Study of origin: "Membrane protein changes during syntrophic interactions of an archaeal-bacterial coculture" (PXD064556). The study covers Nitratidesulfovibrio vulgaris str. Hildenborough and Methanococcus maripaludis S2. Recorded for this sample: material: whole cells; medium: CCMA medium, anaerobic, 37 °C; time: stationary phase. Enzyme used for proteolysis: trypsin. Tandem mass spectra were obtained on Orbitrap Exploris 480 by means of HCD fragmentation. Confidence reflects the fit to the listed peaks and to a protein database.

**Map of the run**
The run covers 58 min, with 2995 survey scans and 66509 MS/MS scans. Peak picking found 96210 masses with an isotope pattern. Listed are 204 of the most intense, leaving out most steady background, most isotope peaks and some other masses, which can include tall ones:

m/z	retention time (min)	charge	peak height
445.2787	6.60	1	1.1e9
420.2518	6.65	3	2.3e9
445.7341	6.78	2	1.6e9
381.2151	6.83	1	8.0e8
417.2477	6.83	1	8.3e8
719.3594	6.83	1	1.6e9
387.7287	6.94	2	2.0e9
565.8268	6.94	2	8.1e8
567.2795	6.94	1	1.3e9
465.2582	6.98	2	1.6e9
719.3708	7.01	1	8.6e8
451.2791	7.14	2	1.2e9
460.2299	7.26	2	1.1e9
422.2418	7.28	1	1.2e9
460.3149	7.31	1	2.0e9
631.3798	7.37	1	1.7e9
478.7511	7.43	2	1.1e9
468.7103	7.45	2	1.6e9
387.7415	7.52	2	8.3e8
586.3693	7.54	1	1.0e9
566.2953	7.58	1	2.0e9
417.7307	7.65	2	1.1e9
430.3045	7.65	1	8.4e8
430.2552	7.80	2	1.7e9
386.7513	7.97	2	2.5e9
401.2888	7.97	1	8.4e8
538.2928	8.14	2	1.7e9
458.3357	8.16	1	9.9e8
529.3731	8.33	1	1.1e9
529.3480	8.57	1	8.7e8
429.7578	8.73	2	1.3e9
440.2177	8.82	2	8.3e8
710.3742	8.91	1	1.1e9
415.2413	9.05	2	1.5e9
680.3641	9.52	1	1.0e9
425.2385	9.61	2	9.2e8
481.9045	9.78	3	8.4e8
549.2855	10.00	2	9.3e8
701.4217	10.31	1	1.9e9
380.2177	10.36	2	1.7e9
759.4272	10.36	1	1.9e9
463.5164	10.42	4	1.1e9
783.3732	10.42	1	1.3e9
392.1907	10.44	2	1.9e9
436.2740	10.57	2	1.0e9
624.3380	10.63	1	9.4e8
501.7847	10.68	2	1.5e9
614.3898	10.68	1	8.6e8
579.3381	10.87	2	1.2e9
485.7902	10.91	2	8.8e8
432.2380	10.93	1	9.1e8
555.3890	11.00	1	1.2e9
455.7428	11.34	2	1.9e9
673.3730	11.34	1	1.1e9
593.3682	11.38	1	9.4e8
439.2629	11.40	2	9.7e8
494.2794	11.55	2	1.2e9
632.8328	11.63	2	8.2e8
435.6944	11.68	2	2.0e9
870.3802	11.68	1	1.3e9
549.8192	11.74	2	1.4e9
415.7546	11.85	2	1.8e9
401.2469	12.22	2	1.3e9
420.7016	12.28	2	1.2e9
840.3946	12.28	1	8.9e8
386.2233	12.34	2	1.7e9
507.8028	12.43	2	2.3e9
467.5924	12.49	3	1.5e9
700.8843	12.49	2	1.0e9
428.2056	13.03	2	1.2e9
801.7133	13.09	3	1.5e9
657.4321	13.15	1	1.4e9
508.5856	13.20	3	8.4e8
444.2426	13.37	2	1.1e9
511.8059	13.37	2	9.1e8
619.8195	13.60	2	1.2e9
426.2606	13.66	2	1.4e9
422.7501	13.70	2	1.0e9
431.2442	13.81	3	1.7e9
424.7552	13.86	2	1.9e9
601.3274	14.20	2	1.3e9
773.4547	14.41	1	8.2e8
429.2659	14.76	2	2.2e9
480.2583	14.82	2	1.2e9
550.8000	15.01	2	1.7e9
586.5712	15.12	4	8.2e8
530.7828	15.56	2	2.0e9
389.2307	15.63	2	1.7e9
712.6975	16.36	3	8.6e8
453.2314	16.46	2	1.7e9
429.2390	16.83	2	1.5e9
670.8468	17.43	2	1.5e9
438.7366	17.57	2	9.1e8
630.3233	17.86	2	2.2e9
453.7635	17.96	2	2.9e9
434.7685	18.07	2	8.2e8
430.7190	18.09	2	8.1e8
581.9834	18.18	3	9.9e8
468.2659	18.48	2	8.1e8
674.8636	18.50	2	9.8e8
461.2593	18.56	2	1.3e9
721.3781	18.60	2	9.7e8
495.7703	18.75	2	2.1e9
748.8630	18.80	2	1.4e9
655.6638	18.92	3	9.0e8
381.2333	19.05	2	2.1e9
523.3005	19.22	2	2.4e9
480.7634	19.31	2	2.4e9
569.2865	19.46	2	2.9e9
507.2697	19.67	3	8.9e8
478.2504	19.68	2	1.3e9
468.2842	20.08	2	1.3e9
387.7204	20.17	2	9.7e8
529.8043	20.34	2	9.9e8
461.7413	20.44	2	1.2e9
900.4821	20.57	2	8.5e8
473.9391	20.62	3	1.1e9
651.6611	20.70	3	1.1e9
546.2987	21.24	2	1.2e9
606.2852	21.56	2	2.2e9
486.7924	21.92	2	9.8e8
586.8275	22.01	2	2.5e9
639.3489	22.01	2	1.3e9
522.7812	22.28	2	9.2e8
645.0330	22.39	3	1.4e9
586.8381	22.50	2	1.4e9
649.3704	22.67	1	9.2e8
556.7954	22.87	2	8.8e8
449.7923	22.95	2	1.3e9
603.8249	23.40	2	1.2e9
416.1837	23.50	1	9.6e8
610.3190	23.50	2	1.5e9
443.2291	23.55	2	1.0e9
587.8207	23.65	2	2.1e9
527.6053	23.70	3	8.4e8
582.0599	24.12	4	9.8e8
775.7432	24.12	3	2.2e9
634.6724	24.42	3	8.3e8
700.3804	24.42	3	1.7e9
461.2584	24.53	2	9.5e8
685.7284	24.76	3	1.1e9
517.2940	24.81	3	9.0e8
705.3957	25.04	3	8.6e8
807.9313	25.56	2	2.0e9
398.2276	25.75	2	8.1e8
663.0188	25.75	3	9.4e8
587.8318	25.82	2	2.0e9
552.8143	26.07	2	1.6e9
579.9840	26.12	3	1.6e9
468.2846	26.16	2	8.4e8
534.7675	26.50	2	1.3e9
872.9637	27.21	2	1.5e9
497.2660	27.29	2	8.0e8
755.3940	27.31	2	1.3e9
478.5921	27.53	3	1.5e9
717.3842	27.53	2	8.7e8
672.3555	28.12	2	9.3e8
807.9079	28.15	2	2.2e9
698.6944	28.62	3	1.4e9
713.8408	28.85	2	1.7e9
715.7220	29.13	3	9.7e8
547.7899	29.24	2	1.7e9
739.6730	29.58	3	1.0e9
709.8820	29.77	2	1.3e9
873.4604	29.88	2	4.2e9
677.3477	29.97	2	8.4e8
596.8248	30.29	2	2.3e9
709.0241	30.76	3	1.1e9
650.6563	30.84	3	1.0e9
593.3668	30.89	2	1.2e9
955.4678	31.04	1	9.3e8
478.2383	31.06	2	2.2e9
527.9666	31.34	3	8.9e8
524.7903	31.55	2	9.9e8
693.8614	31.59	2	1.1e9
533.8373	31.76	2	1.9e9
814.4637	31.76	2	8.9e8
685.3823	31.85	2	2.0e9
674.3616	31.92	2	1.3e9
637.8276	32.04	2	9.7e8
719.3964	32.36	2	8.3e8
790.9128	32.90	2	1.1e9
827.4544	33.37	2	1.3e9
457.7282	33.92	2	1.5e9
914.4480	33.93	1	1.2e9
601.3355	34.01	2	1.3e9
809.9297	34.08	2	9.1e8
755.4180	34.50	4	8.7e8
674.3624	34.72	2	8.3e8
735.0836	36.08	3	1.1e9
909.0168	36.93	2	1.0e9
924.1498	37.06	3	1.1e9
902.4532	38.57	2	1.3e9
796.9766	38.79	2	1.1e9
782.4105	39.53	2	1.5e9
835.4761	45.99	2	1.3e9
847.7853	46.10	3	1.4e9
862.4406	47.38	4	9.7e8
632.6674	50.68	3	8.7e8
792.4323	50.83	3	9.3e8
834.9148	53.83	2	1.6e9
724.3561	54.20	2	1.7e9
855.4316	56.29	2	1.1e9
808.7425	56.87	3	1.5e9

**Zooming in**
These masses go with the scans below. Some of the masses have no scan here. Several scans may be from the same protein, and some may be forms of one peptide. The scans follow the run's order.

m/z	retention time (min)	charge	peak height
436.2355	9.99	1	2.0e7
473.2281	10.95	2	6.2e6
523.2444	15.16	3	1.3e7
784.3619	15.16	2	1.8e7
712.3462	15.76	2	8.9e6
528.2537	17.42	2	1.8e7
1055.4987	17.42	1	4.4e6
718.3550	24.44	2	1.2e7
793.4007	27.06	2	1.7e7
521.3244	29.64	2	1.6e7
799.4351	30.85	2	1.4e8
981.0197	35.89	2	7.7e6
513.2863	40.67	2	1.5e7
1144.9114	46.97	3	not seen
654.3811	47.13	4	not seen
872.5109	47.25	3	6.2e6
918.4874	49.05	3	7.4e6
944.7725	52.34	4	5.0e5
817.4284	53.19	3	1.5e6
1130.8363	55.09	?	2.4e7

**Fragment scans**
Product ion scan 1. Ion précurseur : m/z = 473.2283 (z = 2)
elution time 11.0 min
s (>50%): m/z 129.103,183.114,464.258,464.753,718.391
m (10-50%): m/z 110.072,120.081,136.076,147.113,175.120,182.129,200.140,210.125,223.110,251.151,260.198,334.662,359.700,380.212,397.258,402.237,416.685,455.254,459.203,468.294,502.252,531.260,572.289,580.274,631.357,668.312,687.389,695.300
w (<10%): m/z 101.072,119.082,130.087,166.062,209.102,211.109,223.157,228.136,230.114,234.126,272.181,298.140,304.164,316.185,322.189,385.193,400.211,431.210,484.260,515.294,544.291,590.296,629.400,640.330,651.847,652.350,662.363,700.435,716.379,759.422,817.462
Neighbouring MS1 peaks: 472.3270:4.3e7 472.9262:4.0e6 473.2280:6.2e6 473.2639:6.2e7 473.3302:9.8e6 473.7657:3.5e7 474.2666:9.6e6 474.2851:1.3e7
Assignments:
416.685	y6++
695.300	y5+
110.072	imm H
251.151	b2+
120.081	imm F
580.274	y4+
175.120	y1+
223.157	a2+
304.164	y2+
Putative peptide: LHDFEER, confident
Probable co-eluting peptide: QVSYAHLK (2+, m/z 473.26): y1+ 147.113, b2+ 228.136, y2+ 260.198, y3+ 397.258, y4+ 468.294, y5+ 631.357, y6+ 718.391, y7+ 817.462

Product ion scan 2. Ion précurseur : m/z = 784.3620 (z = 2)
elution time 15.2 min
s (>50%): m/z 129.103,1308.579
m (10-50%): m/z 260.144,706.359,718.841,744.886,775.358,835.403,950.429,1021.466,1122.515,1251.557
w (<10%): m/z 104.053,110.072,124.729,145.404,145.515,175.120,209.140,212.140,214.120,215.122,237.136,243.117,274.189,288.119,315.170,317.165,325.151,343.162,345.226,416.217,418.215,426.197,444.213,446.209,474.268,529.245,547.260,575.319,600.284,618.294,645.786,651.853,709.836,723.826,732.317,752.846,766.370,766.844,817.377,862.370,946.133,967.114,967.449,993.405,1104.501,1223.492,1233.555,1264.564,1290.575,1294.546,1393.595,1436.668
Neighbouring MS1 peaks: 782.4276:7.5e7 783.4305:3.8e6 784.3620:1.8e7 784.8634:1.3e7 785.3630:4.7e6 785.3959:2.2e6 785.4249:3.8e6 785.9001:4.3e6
Assignments:
1308.579	y12+
718.841	y13++
1122.515	y10+
1021.466	y9+
950.429	y8+
260.144	b2+
835.403	y7+
775.358	prec-H2O++
1251.557	y11+
706.359	y6+
446.209	b4+
175.120	y1+
104.053	imm M
575.319	y5+
345.226	y3+
1290.575	y12-H2O+
317.165	b3+
618.294	b6+
547.260	b5+
243.117	b2-NH3+
709.836	y13-H2O++
418.215	a4+
1436.668	y13+
862.370	b8+
474.268	y4+
315.170	internal KGE
529.245	b5-H2O+
600.284	b6-H2O+
288.119	internal GET
1104.501	y10-H2O+
1233.555	y11-H2O+
1223.492	b11+
274.189	y2+
1294.546	b12+
993.405	b9+
1393.595	b13+
645.786	y12-H2O++
416.217	internal KGET
Putative peptide: MKGETADEMTEAVR, confident

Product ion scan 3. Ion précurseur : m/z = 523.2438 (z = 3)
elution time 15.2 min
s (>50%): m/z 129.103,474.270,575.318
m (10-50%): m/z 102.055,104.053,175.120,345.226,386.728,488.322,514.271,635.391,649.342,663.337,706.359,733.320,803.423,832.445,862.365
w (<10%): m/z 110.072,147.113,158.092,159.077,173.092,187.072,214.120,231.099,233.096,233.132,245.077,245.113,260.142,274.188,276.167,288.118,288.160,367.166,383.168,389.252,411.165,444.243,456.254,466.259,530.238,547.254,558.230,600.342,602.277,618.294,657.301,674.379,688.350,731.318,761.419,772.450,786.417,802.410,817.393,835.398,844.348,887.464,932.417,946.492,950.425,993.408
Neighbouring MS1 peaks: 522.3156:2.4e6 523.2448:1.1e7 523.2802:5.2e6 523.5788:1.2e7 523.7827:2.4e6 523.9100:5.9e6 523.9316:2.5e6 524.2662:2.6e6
Same neutral mass as scan 2, in a different charge state and at about the same time. Recurring here: that scan's y1+, y2+, y3+, y4+, y5+, y6+, y7+ and y8+.
Assignments:
575.318	y5+
474.270	y4+
104.053	imm M
862.365	b8+
345.226	y3+
706.359	y6+
175.120	y1+
733.320	b7+
102.055	imm E
835.398	y7+
245.077	internal DE
618.294	b6+
288.160	y5++
688.350	y6-H2O+
367.166	b7++
274.188	y2+
817.393	y7-H2O+
993.408	b9+
844.348	b8-H2O+
932.417	y8-H2O+
231.099	internal ET
187.072	internal GE
950.425	y8+
288.118	internal GET
456.254	y4-H2O+
159.077	internal GE-CO
158.092	y1-NH3+
260.142	b2+
233.096	internal MT
547.254	b5+
173.092	internal TA
Putative peptide: MKGETADEMTEAVR, probable

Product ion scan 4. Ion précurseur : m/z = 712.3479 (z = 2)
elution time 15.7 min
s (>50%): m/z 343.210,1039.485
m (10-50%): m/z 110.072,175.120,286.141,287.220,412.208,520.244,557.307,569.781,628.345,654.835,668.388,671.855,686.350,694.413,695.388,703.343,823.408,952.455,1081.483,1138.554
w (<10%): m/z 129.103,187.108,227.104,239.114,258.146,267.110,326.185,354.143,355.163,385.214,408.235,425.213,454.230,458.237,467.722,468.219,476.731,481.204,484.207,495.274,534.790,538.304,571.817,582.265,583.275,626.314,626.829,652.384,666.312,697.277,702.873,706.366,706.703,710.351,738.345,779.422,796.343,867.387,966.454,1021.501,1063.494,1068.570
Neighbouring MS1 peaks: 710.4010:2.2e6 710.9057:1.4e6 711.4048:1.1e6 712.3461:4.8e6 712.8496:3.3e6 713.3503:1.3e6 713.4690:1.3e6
Assignments:
343.210	y3+
1039.485	y9+
1081.483	b10+
286.141	b3+
823.408	y7+
569.781	y10++
175.120	y1+
1138.554	y10+
520.244	y9++
686.350	y6+
654.835	y12++
952.455	y8+
703.343	prec-H2O++
110.072	imm H
557.307	y5+
412.208	y7++
966.454	b9+
867.387	b8+
738.345	b7+
481.204	internal HEVD
458.237	y4+
258.146	a3+
385.214	b4+
583.275	b6-H2O+
454.230	b5-H2O+
326.185	y3-NH3+
239.114	internal EH-CO
710.351	a7+
468.219	y8-NH3++
476.731	y8++
267.110	internal EH
354.143	internal SEH
467.722	y8-H2O++
187.108	internal VS
Putative peptide: DGIVSEHEVDPAR, confident

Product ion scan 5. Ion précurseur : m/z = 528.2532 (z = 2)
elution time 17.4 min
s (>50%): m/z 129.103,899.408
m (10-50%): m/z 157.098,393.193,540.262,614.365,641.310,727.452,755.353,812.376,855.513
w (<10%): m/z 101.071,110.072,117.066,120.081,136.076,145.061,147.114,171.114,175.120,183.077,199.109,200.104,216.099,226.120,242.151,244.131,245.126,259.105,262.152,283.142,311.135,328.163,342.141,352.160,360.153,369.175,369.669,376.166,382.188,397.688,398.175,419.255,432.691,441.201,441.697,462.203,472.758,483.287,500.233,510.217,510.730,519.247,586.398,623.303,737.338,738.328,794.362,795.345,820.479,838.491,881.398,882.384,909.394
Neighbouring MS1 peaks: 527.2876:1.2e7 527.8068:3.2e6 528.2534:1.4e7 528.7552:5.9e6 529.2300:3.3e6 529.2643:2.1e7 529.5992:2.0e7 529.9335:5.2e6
Assignments:
899.408	y8+
129.103	a2+
812.376	y7+
641.310	y5+
157.098	b2+
540.262	y4+
755.353	y6+
393.193	y3+
882.384	y8-NH3+
175.120	y1+
262.152	y2+
441.697	y8-NH3++
441.201	y8-H2O++
369.175	y6-H2O++
795.345	y7-NH3+
145.061	internal SG
738.328	y6-NH3+
244.131	b3+
259.105	internal SGN
120.081	imm F
369.669	y6-NH3++
623.303	y5-H2O+
398.175	y7-NH3++
283.142	b4-H2O+
519.247	prec-H2O++
360.153	internal SGNT
226.120	b3-H2O+
117.066	internal SG-CO
737.338	y6-H2O+
245.126	y2-NH3+
397.688	y7-H2O++
376.166	y3-NH3+
216.099	internal NT
Putative peptide: GVSGNTFMSR, confident

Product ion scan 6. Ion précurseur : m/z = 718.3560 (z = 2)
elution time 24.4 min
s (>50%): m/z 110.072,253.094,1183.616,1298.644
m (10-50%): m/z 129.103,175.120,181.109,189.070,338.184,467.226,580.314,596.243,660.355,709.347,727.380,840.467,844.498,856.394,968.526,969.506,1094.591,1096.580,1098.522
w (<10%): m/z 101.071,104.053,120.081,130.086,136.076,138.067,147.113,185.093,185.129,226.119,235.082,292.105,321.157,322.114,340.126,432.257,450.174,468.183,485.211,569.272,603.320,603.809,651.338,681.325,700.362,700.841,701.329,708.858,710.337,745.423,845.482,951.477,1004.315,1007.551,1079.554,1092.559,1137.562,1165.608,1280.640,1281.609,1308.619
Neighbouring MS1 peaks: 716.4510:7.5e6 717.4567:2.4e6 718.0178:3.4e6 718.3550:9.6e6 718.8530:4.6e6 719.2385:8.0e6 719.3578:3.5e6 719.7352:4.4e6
Assignments:
110.072	imm H
1183.616	y9+
253.094	b2+
1298.644	y10+
709.347	prec-H2O++
338.184	y2+
727.380	y5+
840.467	y6+
968.526	y7+
1096.580	y8+
175.120	y1+
596.243	b5+
1098.522	b9+
580.314	y4+
467.226	y3+
856.394	b7+
101.071	imm Q
468.183	b4+
1165.608	y9-H2O+
340.126	b3+
136.076	imm Y
1281.609	y10-NH3+
1079.554	y8-NH3+
951.477	b8-H2O+
120.081	imm F
450.174	b4-H2O+
322.114	b3-H2O+
1280.640	y10-H2O+
321.157	y2-NH3+
235.082	b2-H2O+
Putative peptide: HDSQQLFIEYR, confident

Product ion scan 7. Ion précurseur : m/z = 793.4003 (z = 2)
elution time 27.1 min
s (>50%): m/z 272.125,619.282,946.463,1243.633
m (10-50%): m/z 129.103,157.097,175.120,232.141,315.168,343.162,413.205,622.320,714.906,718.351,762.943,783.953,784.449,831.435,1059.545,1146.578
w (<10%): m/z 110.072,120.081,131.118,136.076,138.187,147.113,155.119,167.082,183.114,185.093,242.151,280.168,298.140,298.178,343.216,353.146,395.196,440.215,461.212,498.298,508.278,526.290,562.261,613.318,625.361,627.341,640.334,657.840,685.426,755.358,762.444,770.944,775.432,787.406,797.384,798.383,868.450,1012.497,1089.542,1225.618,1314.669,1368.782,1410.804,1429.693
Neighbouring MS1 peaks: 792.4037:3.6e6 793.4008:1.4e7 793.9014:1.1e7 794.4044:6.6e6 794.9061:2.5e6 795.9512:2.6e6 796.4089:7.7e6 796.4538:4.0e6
Assignments:
1243.633	y13+
272.125	b3+
619.282	y7+
946.463	y10+
718.351	y8+
622.320	y13++
129.103	a2+
831.435	y9+
175.120	y1+
1146.578	y12+
413.205	internal PSID
157.097	b2+
1059.545	y11+
232.141	y2+
343.162	b4+
315.168	a4+
461.212	y5+
526.290	internal PSIDI
562.261	y6+
657.840	y14++
1429.693	y15+
185.093	internal PS
625.361	internal PSIDIV
1225.618	y13-H2O+
280.168	internal PSI-H2O
613.318	y13-H2O++
1314.669	y14+
167.082	internal PS-H2O
868.450	b9+
298.178	internal PSI
440.215	b5+
640.334	b7+
755.358	b8+
Putative peptide: GVDAPSIDIVGTGGDGR, confident

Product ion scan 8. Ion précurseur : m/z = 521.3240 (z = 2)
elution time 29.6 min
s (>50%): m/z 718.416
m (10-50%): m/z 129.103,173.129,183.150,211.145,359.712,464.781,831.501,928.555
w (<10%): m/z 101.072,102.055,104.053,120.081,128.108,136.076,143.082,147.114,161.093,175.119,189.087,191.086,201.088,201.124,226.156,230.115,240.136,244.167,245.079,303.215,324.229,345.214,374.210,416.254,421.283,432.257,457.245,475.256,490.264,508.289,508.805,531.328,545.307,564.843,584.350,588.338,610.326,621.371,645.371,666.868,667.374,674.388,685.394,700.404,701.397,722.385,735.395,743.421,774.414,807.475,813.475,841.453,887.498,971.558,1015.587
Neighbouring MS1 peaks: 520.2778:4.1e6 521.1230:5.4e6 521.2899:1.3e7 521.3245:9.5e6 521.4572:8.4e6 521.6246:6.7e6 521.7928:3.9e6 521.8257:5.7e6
Assignments:
718.416	y6+
183.150	a2+
211.145	b2+
129.103	y1-H2O+
359.712	y6++
928.555	y8+
831.501	y7+
464.781	y8++
475.256	internal PLYT
244.167	y2+
345.214	y3+
700.404	y6-H2O+
685.394	internal PLPLYT
324.229	b3+
374.210	internal PLY
136.076	imm Y
490.264	y4-H2O+
416.254	y7++
147.114	y1+
584.350	internal PLPLY
421.283	b4+
701.397	y6-NH3+
226.156	y2-H2O+
Putative peptide: IPLPLYTPK, confident

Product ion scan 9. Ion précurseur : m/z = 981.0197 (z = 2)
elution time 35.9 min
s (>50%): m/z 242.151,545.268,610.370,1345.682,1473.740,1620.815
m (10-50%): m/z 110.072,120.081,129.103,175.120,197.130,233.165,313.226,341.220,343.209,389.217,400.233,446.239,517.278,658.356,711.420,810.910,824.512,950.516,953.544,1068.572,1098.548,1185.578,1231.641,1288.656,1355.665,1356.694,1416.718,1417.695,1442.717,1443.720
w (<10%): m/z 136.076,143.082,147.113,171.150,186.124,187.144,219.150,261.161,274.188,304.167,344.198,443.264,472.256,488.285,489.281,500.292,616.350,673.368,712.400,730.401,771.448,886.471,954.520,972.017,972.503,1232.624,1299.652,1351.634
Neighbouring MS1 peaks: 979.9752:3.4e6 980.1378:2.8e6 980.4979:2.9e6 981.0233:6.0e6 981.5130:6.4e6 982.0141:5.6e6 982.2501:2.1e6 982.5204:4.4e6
Assignments:
610.370	y6+
1473.740	y15+
1345.682	y13+
242.151	b3+
1620.815	y16+
1288.656	y12+
711.420	y7+
1416.718	y14+
1068.572	y10+
341.220	b4+
953.544	y9+
120.081	imm F
1231.641	y11+
400.233	y4+
175.120	y1+
313.226	a4+
824.512	y8+
810.910	y16++
343.209	y3+
616.350	b7+
136.076	imm Y
143.082	b2+
730.401	b9+
972.017	prec-H2O++
972.503	prec-NH3++
304.167	internal VFG
488.285	b5+
673.368	b8+
Putative peptide: AAVVFGAGGYDELTPLGPAR, confident
Probable co-eluting peptide: LFEQSGLSPDDLLPGTDR (2+, m/z 980.49): b2+ 261.161, y5+ 545.268, y6+ 658.356, y8+ 886.471, y10+ 1098.548, y11+ 1185.578, y14+ 1442.717

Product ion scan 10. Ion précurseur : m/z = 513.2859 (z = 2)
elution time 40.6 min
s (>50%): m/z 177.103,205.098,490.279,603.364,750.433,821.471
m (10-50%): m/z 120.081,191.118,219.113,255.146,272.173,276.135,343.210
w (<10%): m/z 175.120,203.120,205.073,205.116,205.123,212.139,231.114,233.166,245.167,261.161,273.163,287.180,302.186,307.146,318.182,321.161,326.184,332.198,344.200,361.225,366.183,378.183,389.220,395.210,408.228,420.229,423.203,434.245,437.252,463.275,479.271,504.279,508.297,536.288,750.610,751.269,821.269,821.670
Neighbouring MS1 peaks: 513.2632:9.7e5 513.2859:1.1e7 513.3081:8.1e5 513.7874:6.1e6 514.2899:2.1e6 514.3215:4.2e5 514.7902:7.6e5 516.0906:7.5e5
Assignments:
490.279	y4+
603.364	y5+
750.433	y6+
177.103	a2+
821.471	y7+
205.098	b2+
276.135	b3+
120.081	imm F
343.210	y3+
255.146	y2-NH3+
191.118	internal FA-CO
272.173	y2+
219.113	internal FA
233.166	internal FL-CO
395.210	a4+
504.279	prec-H2O++
261.161	internal FL
175.120	y1+
423.203	b4+
332.198	internal AFL
326.184	y3-NH3+
508.297	a5+
302.186	y5++
536.288	b5+
408.228	internal FLF
366.183	internal FAF
479.271	internal FAFL
Putative peptide: GFAFLFAPR, confident

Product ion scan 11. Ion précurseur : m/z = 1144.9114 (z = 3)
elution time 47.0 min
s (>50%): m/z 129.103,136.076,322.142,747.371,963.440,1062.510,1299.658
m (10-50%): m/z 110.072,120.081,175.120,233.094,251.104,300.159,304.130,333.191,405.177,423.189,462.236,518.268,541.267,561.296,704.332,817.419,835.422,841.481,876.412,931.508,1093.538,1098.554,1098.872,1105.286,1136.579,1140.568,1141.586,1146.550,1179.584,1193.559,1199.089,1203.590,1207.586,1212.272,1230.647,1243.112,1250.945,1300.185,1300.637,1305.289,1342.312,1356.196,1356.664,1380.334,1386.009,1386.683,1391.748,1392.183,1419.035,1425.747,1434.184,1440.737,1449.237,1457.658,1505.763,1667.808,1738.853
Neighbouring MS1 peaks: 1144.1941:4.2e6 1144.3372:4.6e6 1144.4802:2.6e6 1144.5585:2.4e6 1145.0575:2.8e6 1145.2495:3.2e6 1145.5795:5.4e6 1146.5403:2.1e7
Assignments:
136.076	imm Y
963.440	y9+
1299.658	y24++
1062.510	y10+
747.371	y7+
322.142	b3+
1667.808	y15+
1449.237	y27++
1243.112	y23++
1193.559	y11+
405.177	b4-H2O+
876.412	y8+
120.081	imm F
1356.196	y25++
1199.089	y22-NH3++
175.120	y1+
1207.586	y22++
817.419	b8-H2O+
704.332	b7-H2O+
304.130	b3-H2O+
423.189	b4+
1505.763	y28++
561.296	y5+
1457.658	y13+
518.268	b5-H2O+
233.094	b2-H2O+
333.191	y3+
835.422	b8+
300.159	internal IDA
462.236	y4+
1230.647	b12-H2O+
251.104	b2+
1738.853	y16+
1440.737	y27-NH3++
Putative peptide: YSATIDAILAQTGFNKAPLTYMVSEGEVEGTR, confident

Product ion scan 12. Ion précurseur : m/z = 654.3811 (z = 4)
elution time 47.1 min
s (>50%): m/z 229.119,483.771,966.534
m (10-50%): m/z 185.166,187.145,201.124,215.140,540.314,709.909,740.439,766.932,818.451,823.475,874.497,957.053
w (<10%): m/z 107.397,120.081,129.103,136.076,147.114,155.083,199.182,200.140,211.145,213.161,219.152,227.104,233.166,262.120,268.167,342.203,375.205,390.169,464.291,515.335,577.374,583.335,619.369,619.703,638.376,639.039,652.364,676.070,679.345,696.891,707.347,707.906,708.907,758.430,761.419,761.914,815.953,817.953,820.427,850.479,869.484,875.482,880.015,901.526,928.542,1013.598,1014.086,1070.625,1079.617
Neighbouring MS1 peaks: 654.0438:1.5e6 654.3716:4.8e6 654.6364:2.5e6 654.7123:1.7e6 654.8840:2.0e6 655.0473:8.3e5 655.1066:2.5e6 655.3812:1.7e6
Assignments:
187.145	a2+
709.909	y13++
957.053	y18++
766.932	y14++
215.140	b2+
823.475	y15++
928.542	b17++
120.081	imm F
619.703	y17+++ M+1
1013.598	y19++
638.376	y18+++
619.369	y17+++
375.205	internal LFN
758.430	y14-NH3++
676.070	y19+++
880.015	y16++
268.167	internal LGP
515.335	y5+
Putative peptide: TLFNLLGPLLNPARPTHMLLGVAR, probable
Probable co-eluting peptide: DLLPEYLGFLK (2+, m/z 654.37): y1+ 147.114, b2+ 229.119, b3+ 342.203, y4+ 464.291, y5+ 577.374, y6+ 740.439, y7+ 869.484, y8+ 966.534, y9+ 1079.617

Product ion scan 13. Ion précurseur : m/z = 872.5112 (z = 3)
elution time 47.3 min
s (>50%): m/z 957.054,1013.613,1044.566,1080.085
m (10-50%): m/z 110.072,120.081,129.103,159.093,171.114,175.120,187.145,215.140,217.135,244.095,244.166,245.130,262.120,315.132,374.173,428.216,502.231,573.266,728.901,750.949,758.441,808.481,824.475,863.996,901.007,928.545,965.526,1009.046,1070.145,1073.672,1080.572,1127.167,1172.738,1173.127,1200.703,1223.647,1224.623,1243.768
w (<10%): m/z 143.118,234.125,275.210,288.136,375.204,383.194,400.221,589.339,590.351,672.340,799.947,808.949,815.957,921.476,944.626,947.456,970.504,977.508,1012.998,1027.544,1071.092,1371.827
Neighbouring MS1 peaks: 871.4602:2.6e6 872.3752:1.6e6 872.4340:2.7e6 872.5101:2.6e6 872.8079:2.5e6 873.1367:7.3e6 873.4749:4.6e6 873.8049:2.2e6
Assignments:
957.054	y18++
1013.613	y19++
928.545	b17++
120.081	imm F
110.072	imm H
187.145	a2+
1127.167	y21++
215.140	b2+
1070.145	y20++
175.120	y1+
1200.703	y22++
589.339	b5+
375.204	internal LFN
Putative peptide: TLFNLLGPLLNPARPTHMLLGVAR with an M+1 precursor, probable

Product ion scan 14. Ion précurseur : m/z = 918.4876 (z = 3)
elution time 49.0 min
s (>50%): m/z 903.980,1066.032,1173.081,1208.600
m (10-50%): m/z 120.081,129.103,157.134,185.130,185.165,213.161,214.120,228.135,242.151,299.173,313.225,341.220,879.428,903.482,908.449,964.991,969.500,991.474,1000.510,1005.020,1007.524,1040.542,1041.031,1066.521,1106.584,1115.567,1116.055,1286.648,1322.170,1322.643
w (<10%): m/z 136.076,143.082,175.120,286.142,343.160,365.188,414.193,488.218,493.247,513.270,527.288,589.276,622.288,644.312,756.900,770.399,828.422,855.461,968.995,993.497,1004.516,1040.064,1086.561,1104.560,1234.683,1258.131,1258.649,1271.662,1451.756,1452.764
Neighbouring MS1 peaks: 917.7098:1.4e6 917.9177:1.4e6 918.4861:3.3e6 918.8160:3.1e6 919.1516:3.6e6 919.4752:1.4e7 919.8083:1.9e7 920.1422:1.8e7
Assignments:
903.980	y17++ M+1
903.482	y17++
185.165	a2+
991.474	y9+
120.081	imm F
1005.020	y19++ M+1
213.161	b2+
1452.764	y13+ M+1
968.995	y18++
1004.516	y19++
175.120	y1+
1104.560	y10+
1451.756	y13+
589.276	y5+
Putative peptide: LVFDSLAAMPGLSPLHIGTLMGPMER, probable
Probable co-eluting peptide: IAGVADVMALGMDMFKVKSAVEGASMK (3+, m/z 919.47): b2+ 185.130, b3+ 242.151, b4+ 341.220, y3+ 365.188, y5+ 493.247, b6+ 527.288, y6+ 622.288, y9+ 879.428, y10+ 1007.524, y11+ 1106.584, y12+ 1234.683

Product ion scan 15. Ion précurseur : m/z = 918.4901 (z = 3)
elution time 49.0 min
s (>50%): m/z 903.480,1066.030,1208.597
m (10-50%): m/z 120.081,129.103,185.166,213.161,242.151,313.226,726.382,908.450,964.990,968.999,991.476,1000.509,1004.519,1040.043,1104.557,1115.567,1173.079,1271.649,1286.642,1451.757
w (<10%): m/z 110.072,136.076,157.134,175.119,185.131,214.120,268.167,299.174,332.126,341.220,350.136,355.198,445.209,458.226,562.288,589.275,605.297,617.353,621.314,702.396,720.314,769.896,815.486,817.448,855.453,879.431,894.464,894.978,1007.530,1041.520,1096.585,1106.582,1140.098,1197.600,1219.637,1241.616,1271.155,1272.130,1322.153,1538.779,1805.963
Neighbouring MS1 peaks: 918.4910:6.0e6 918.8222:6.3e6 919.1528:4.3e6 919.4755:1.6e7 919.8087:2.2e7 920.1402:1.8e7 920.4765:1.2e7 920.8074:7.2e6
The same precursor as scan 14 and at about the same time. The peaks in common include scan 14's y1+, y5+, y9+, y10+, y13+, y17++, y18++ and y19++.
Assignments:
903.480	y17++
185.166	a2+
991.476	y9+
1040.043	y20++
968.999	y18++
213.161	b2+
1004.519	y19++
120.081	imm F
1104.557	y10+
1451.757	y13+
1271.649	y24++ M+1
726.382	y13++
769.896	y14++
589.275	y5+
1241.616	y11+
350.136	internal FDS
1096.585	y21++
1805.963	y17+
355.198	internal PGLS
175.119	y1+
1197.600	y23++
720.314	y6+
1538.779	y14+
894.464	y17-H2O++
1271.155	y24++
817.448	b8+
1140.098	y22++
332.126	internal FDS-H2O
894.978	y17-NH3++
268.167	internal PGL
621.314	y11++
110.072	imm H
562.288	b5+
Putative peptide: LVFDSLAAMPGLSPLHIGTLMGPMER, probable
Probable co-eluting peptide: IAGVADVMALGMDMFKVKSAVEGASMK (3+, m/z 919.47): b2+ 185.131, b3+ 242.151, b4+ 341.220, y9+ 879.431, y10+ 1007.530

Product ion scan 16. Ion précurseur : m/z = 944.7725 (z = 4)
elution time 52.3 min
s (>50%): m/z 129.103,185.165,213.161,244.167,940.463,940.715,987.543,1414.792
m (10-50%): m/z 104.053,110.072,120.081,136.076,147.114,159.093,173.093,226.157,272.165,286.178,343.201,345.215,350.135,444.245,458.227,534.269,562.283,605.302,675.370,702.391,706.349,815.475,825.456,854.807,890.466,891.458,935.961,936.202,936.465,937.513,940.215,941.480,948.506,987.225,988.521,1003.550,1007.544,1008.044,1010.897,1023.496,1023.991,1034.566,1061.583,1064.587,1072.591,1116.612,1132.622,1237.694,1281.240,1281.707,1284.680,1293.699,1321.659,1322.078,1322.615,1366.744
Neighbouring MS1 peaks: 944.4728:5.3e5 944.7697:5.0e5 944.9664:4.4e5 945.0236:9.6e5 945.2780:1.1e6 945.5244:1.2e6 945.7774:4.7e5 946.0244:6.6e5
Against scan 15, this peptide measures about 1022.61 Da heavier. The peaks in common include scan 15's b2+ and b5+. Moved by the same mass, divided by the ion's charge: that scan's y11++ to 1132.622 (y20++ here), y13++ to 1237.694 (y22++ here), y17++ to 1414.792 (y26++ here).
Assignments:
185.165	a2+
129.103	y1-H2O+
1414.792	y26++
213.161	b2+
244.167	y2+
120.081	imm F
1237.694	y22++
1034.566	y29+++
136.076	imm Y
1008.044	y18++ M+1
350.135	internal FDS
1010.897	y28+++
104.053	imm M
110.072	imm H
1132.622	y20++
1007.544	y18++
562.283	b5+
147.114	y1+
345.215	y3+
226.157	y2-H2O+
343.201	internal SLAA
1284.680	b13-H2O+
675.370	b6+
825.456	y22+++
Putative peptide: LVFDSLAAMPGLSPLHIGTLMGPMERIPLPLYTPK, probable

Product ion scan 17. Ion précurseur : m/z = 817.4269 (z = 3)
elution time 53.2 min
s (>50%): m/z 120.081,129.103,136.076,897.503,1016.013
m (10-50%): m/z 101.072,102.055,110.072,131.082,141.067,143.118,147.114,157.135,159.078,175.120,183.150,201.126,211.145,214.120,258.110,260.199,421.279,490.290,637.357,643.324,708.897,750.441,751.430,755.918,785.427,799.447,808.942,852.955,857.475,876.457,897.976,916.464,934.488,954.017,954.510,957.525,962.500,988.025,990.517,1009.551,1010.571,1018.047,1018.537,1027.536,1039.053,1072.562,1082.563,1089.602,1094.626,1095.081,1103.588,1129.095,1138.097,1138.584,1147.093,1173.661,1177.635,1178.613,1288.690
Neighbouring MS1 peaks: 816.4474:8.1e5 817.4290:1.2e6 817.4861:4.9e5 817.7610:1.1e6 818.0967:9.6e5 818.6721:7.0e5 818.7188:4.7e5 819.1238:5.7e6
Assignments:
120.081	imm F
129.103	y1-H2O+
897.503	y7+
136.076	imm Y
637.357	y5+
101.072	imm Q
750.441	y6+
1288.690	y10+
490.290	y4+
1082.563	y17++
159.078	b2+
141.067	b2-H2O+
260.199	y2+
954.017	y15++
1138.097	y18-NH3++
147.114	y1+
102.055	imm E
131.082	a2+
1018.047	y16++
708.897	y11++
1173.661	y9+
Putative peptide: GTQEQIDYVKDYIFLFTELK, probable

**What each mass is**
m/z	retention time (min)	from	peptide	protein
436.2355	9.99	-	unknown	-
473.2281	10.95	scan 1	LHDFEER	Lipoprotein, putative (Q72B78)
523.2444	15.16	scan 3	MKGETADEMTEAVR	trpD
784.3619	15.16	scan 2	MKGETADEMTEAVR	trpD
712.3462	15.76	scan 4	DGIVSEHEVDPAR	trpD
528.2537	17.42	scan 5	GVSGNTFMSR	Lipoprotein, putative (Q72B78)
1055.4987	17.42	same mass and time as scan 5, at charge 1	GVSGNTFMSR	Lipoprotein, putative (Q72B78)
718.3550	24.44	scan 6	HDSQQLFIEYR	Lipoprotein, putative (Q72B78)
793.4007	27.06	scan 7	GVDAPSIDIVGTGGDGR	trpD
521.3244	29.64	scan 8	IPLPLYTPK	Lipoprotein, putative (Q72B78)
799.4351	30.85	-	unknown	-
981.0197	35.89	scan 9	AAVVFGAGGYDELTPLGPAR	trpD
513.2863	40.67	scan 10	GFAFLFAPR	trpD
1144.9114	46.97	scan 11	YSATIDAILAQTGFNKAPLTYMVSEGEVEGTR	Lipoprotein, putative (Q72B78)
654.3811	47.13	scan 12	TLFNLLGPLLNPARPTHMLLGVAR	trpD
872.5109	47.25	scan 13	TLFNLLGPLLNPARPTHMLLGVAR with an M+1 precursor	trpD
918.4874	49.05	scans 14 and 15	LVFDSLAAMPGLSPLHIGTLMGPMER	Lipoprotein, putative (Q72B78)
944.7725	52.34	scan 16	LVFDSLAAMPGLSPLHIGTLMGPMERIPLPLYTPK	Lipoprotein, putative (Q72B78)
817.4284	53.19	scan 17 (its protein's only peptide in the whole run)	GTQEQIDYVKDYIFLFTELK	Uncharacterized protein (Q6M049) (rests on one peptide)
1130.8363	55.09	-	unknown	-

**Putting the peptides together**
- Scans 1, 5, 6, 8, 11, 14, 15 and 16: 7 peptides of Lipoprotein, putative (DVU_1758, Q72B78, Nitratidesulfovibrio vulgaris). These scans cover residues 25-34, 49-80, 153-163, 175-181 and 197-231 of its 235 residues.
- Scans 2, 3, 4, 7, 9, 10, 12 and 13: 6 peptides of Anthranilate phosphoribosyltransferase (trpD, Q72EV1, Nitratidesulfovibrio vulgaris). These scans cover residues 48-61, 72-88, 148-156, 175-198, 217-236 and 242-254 of its 332 residues.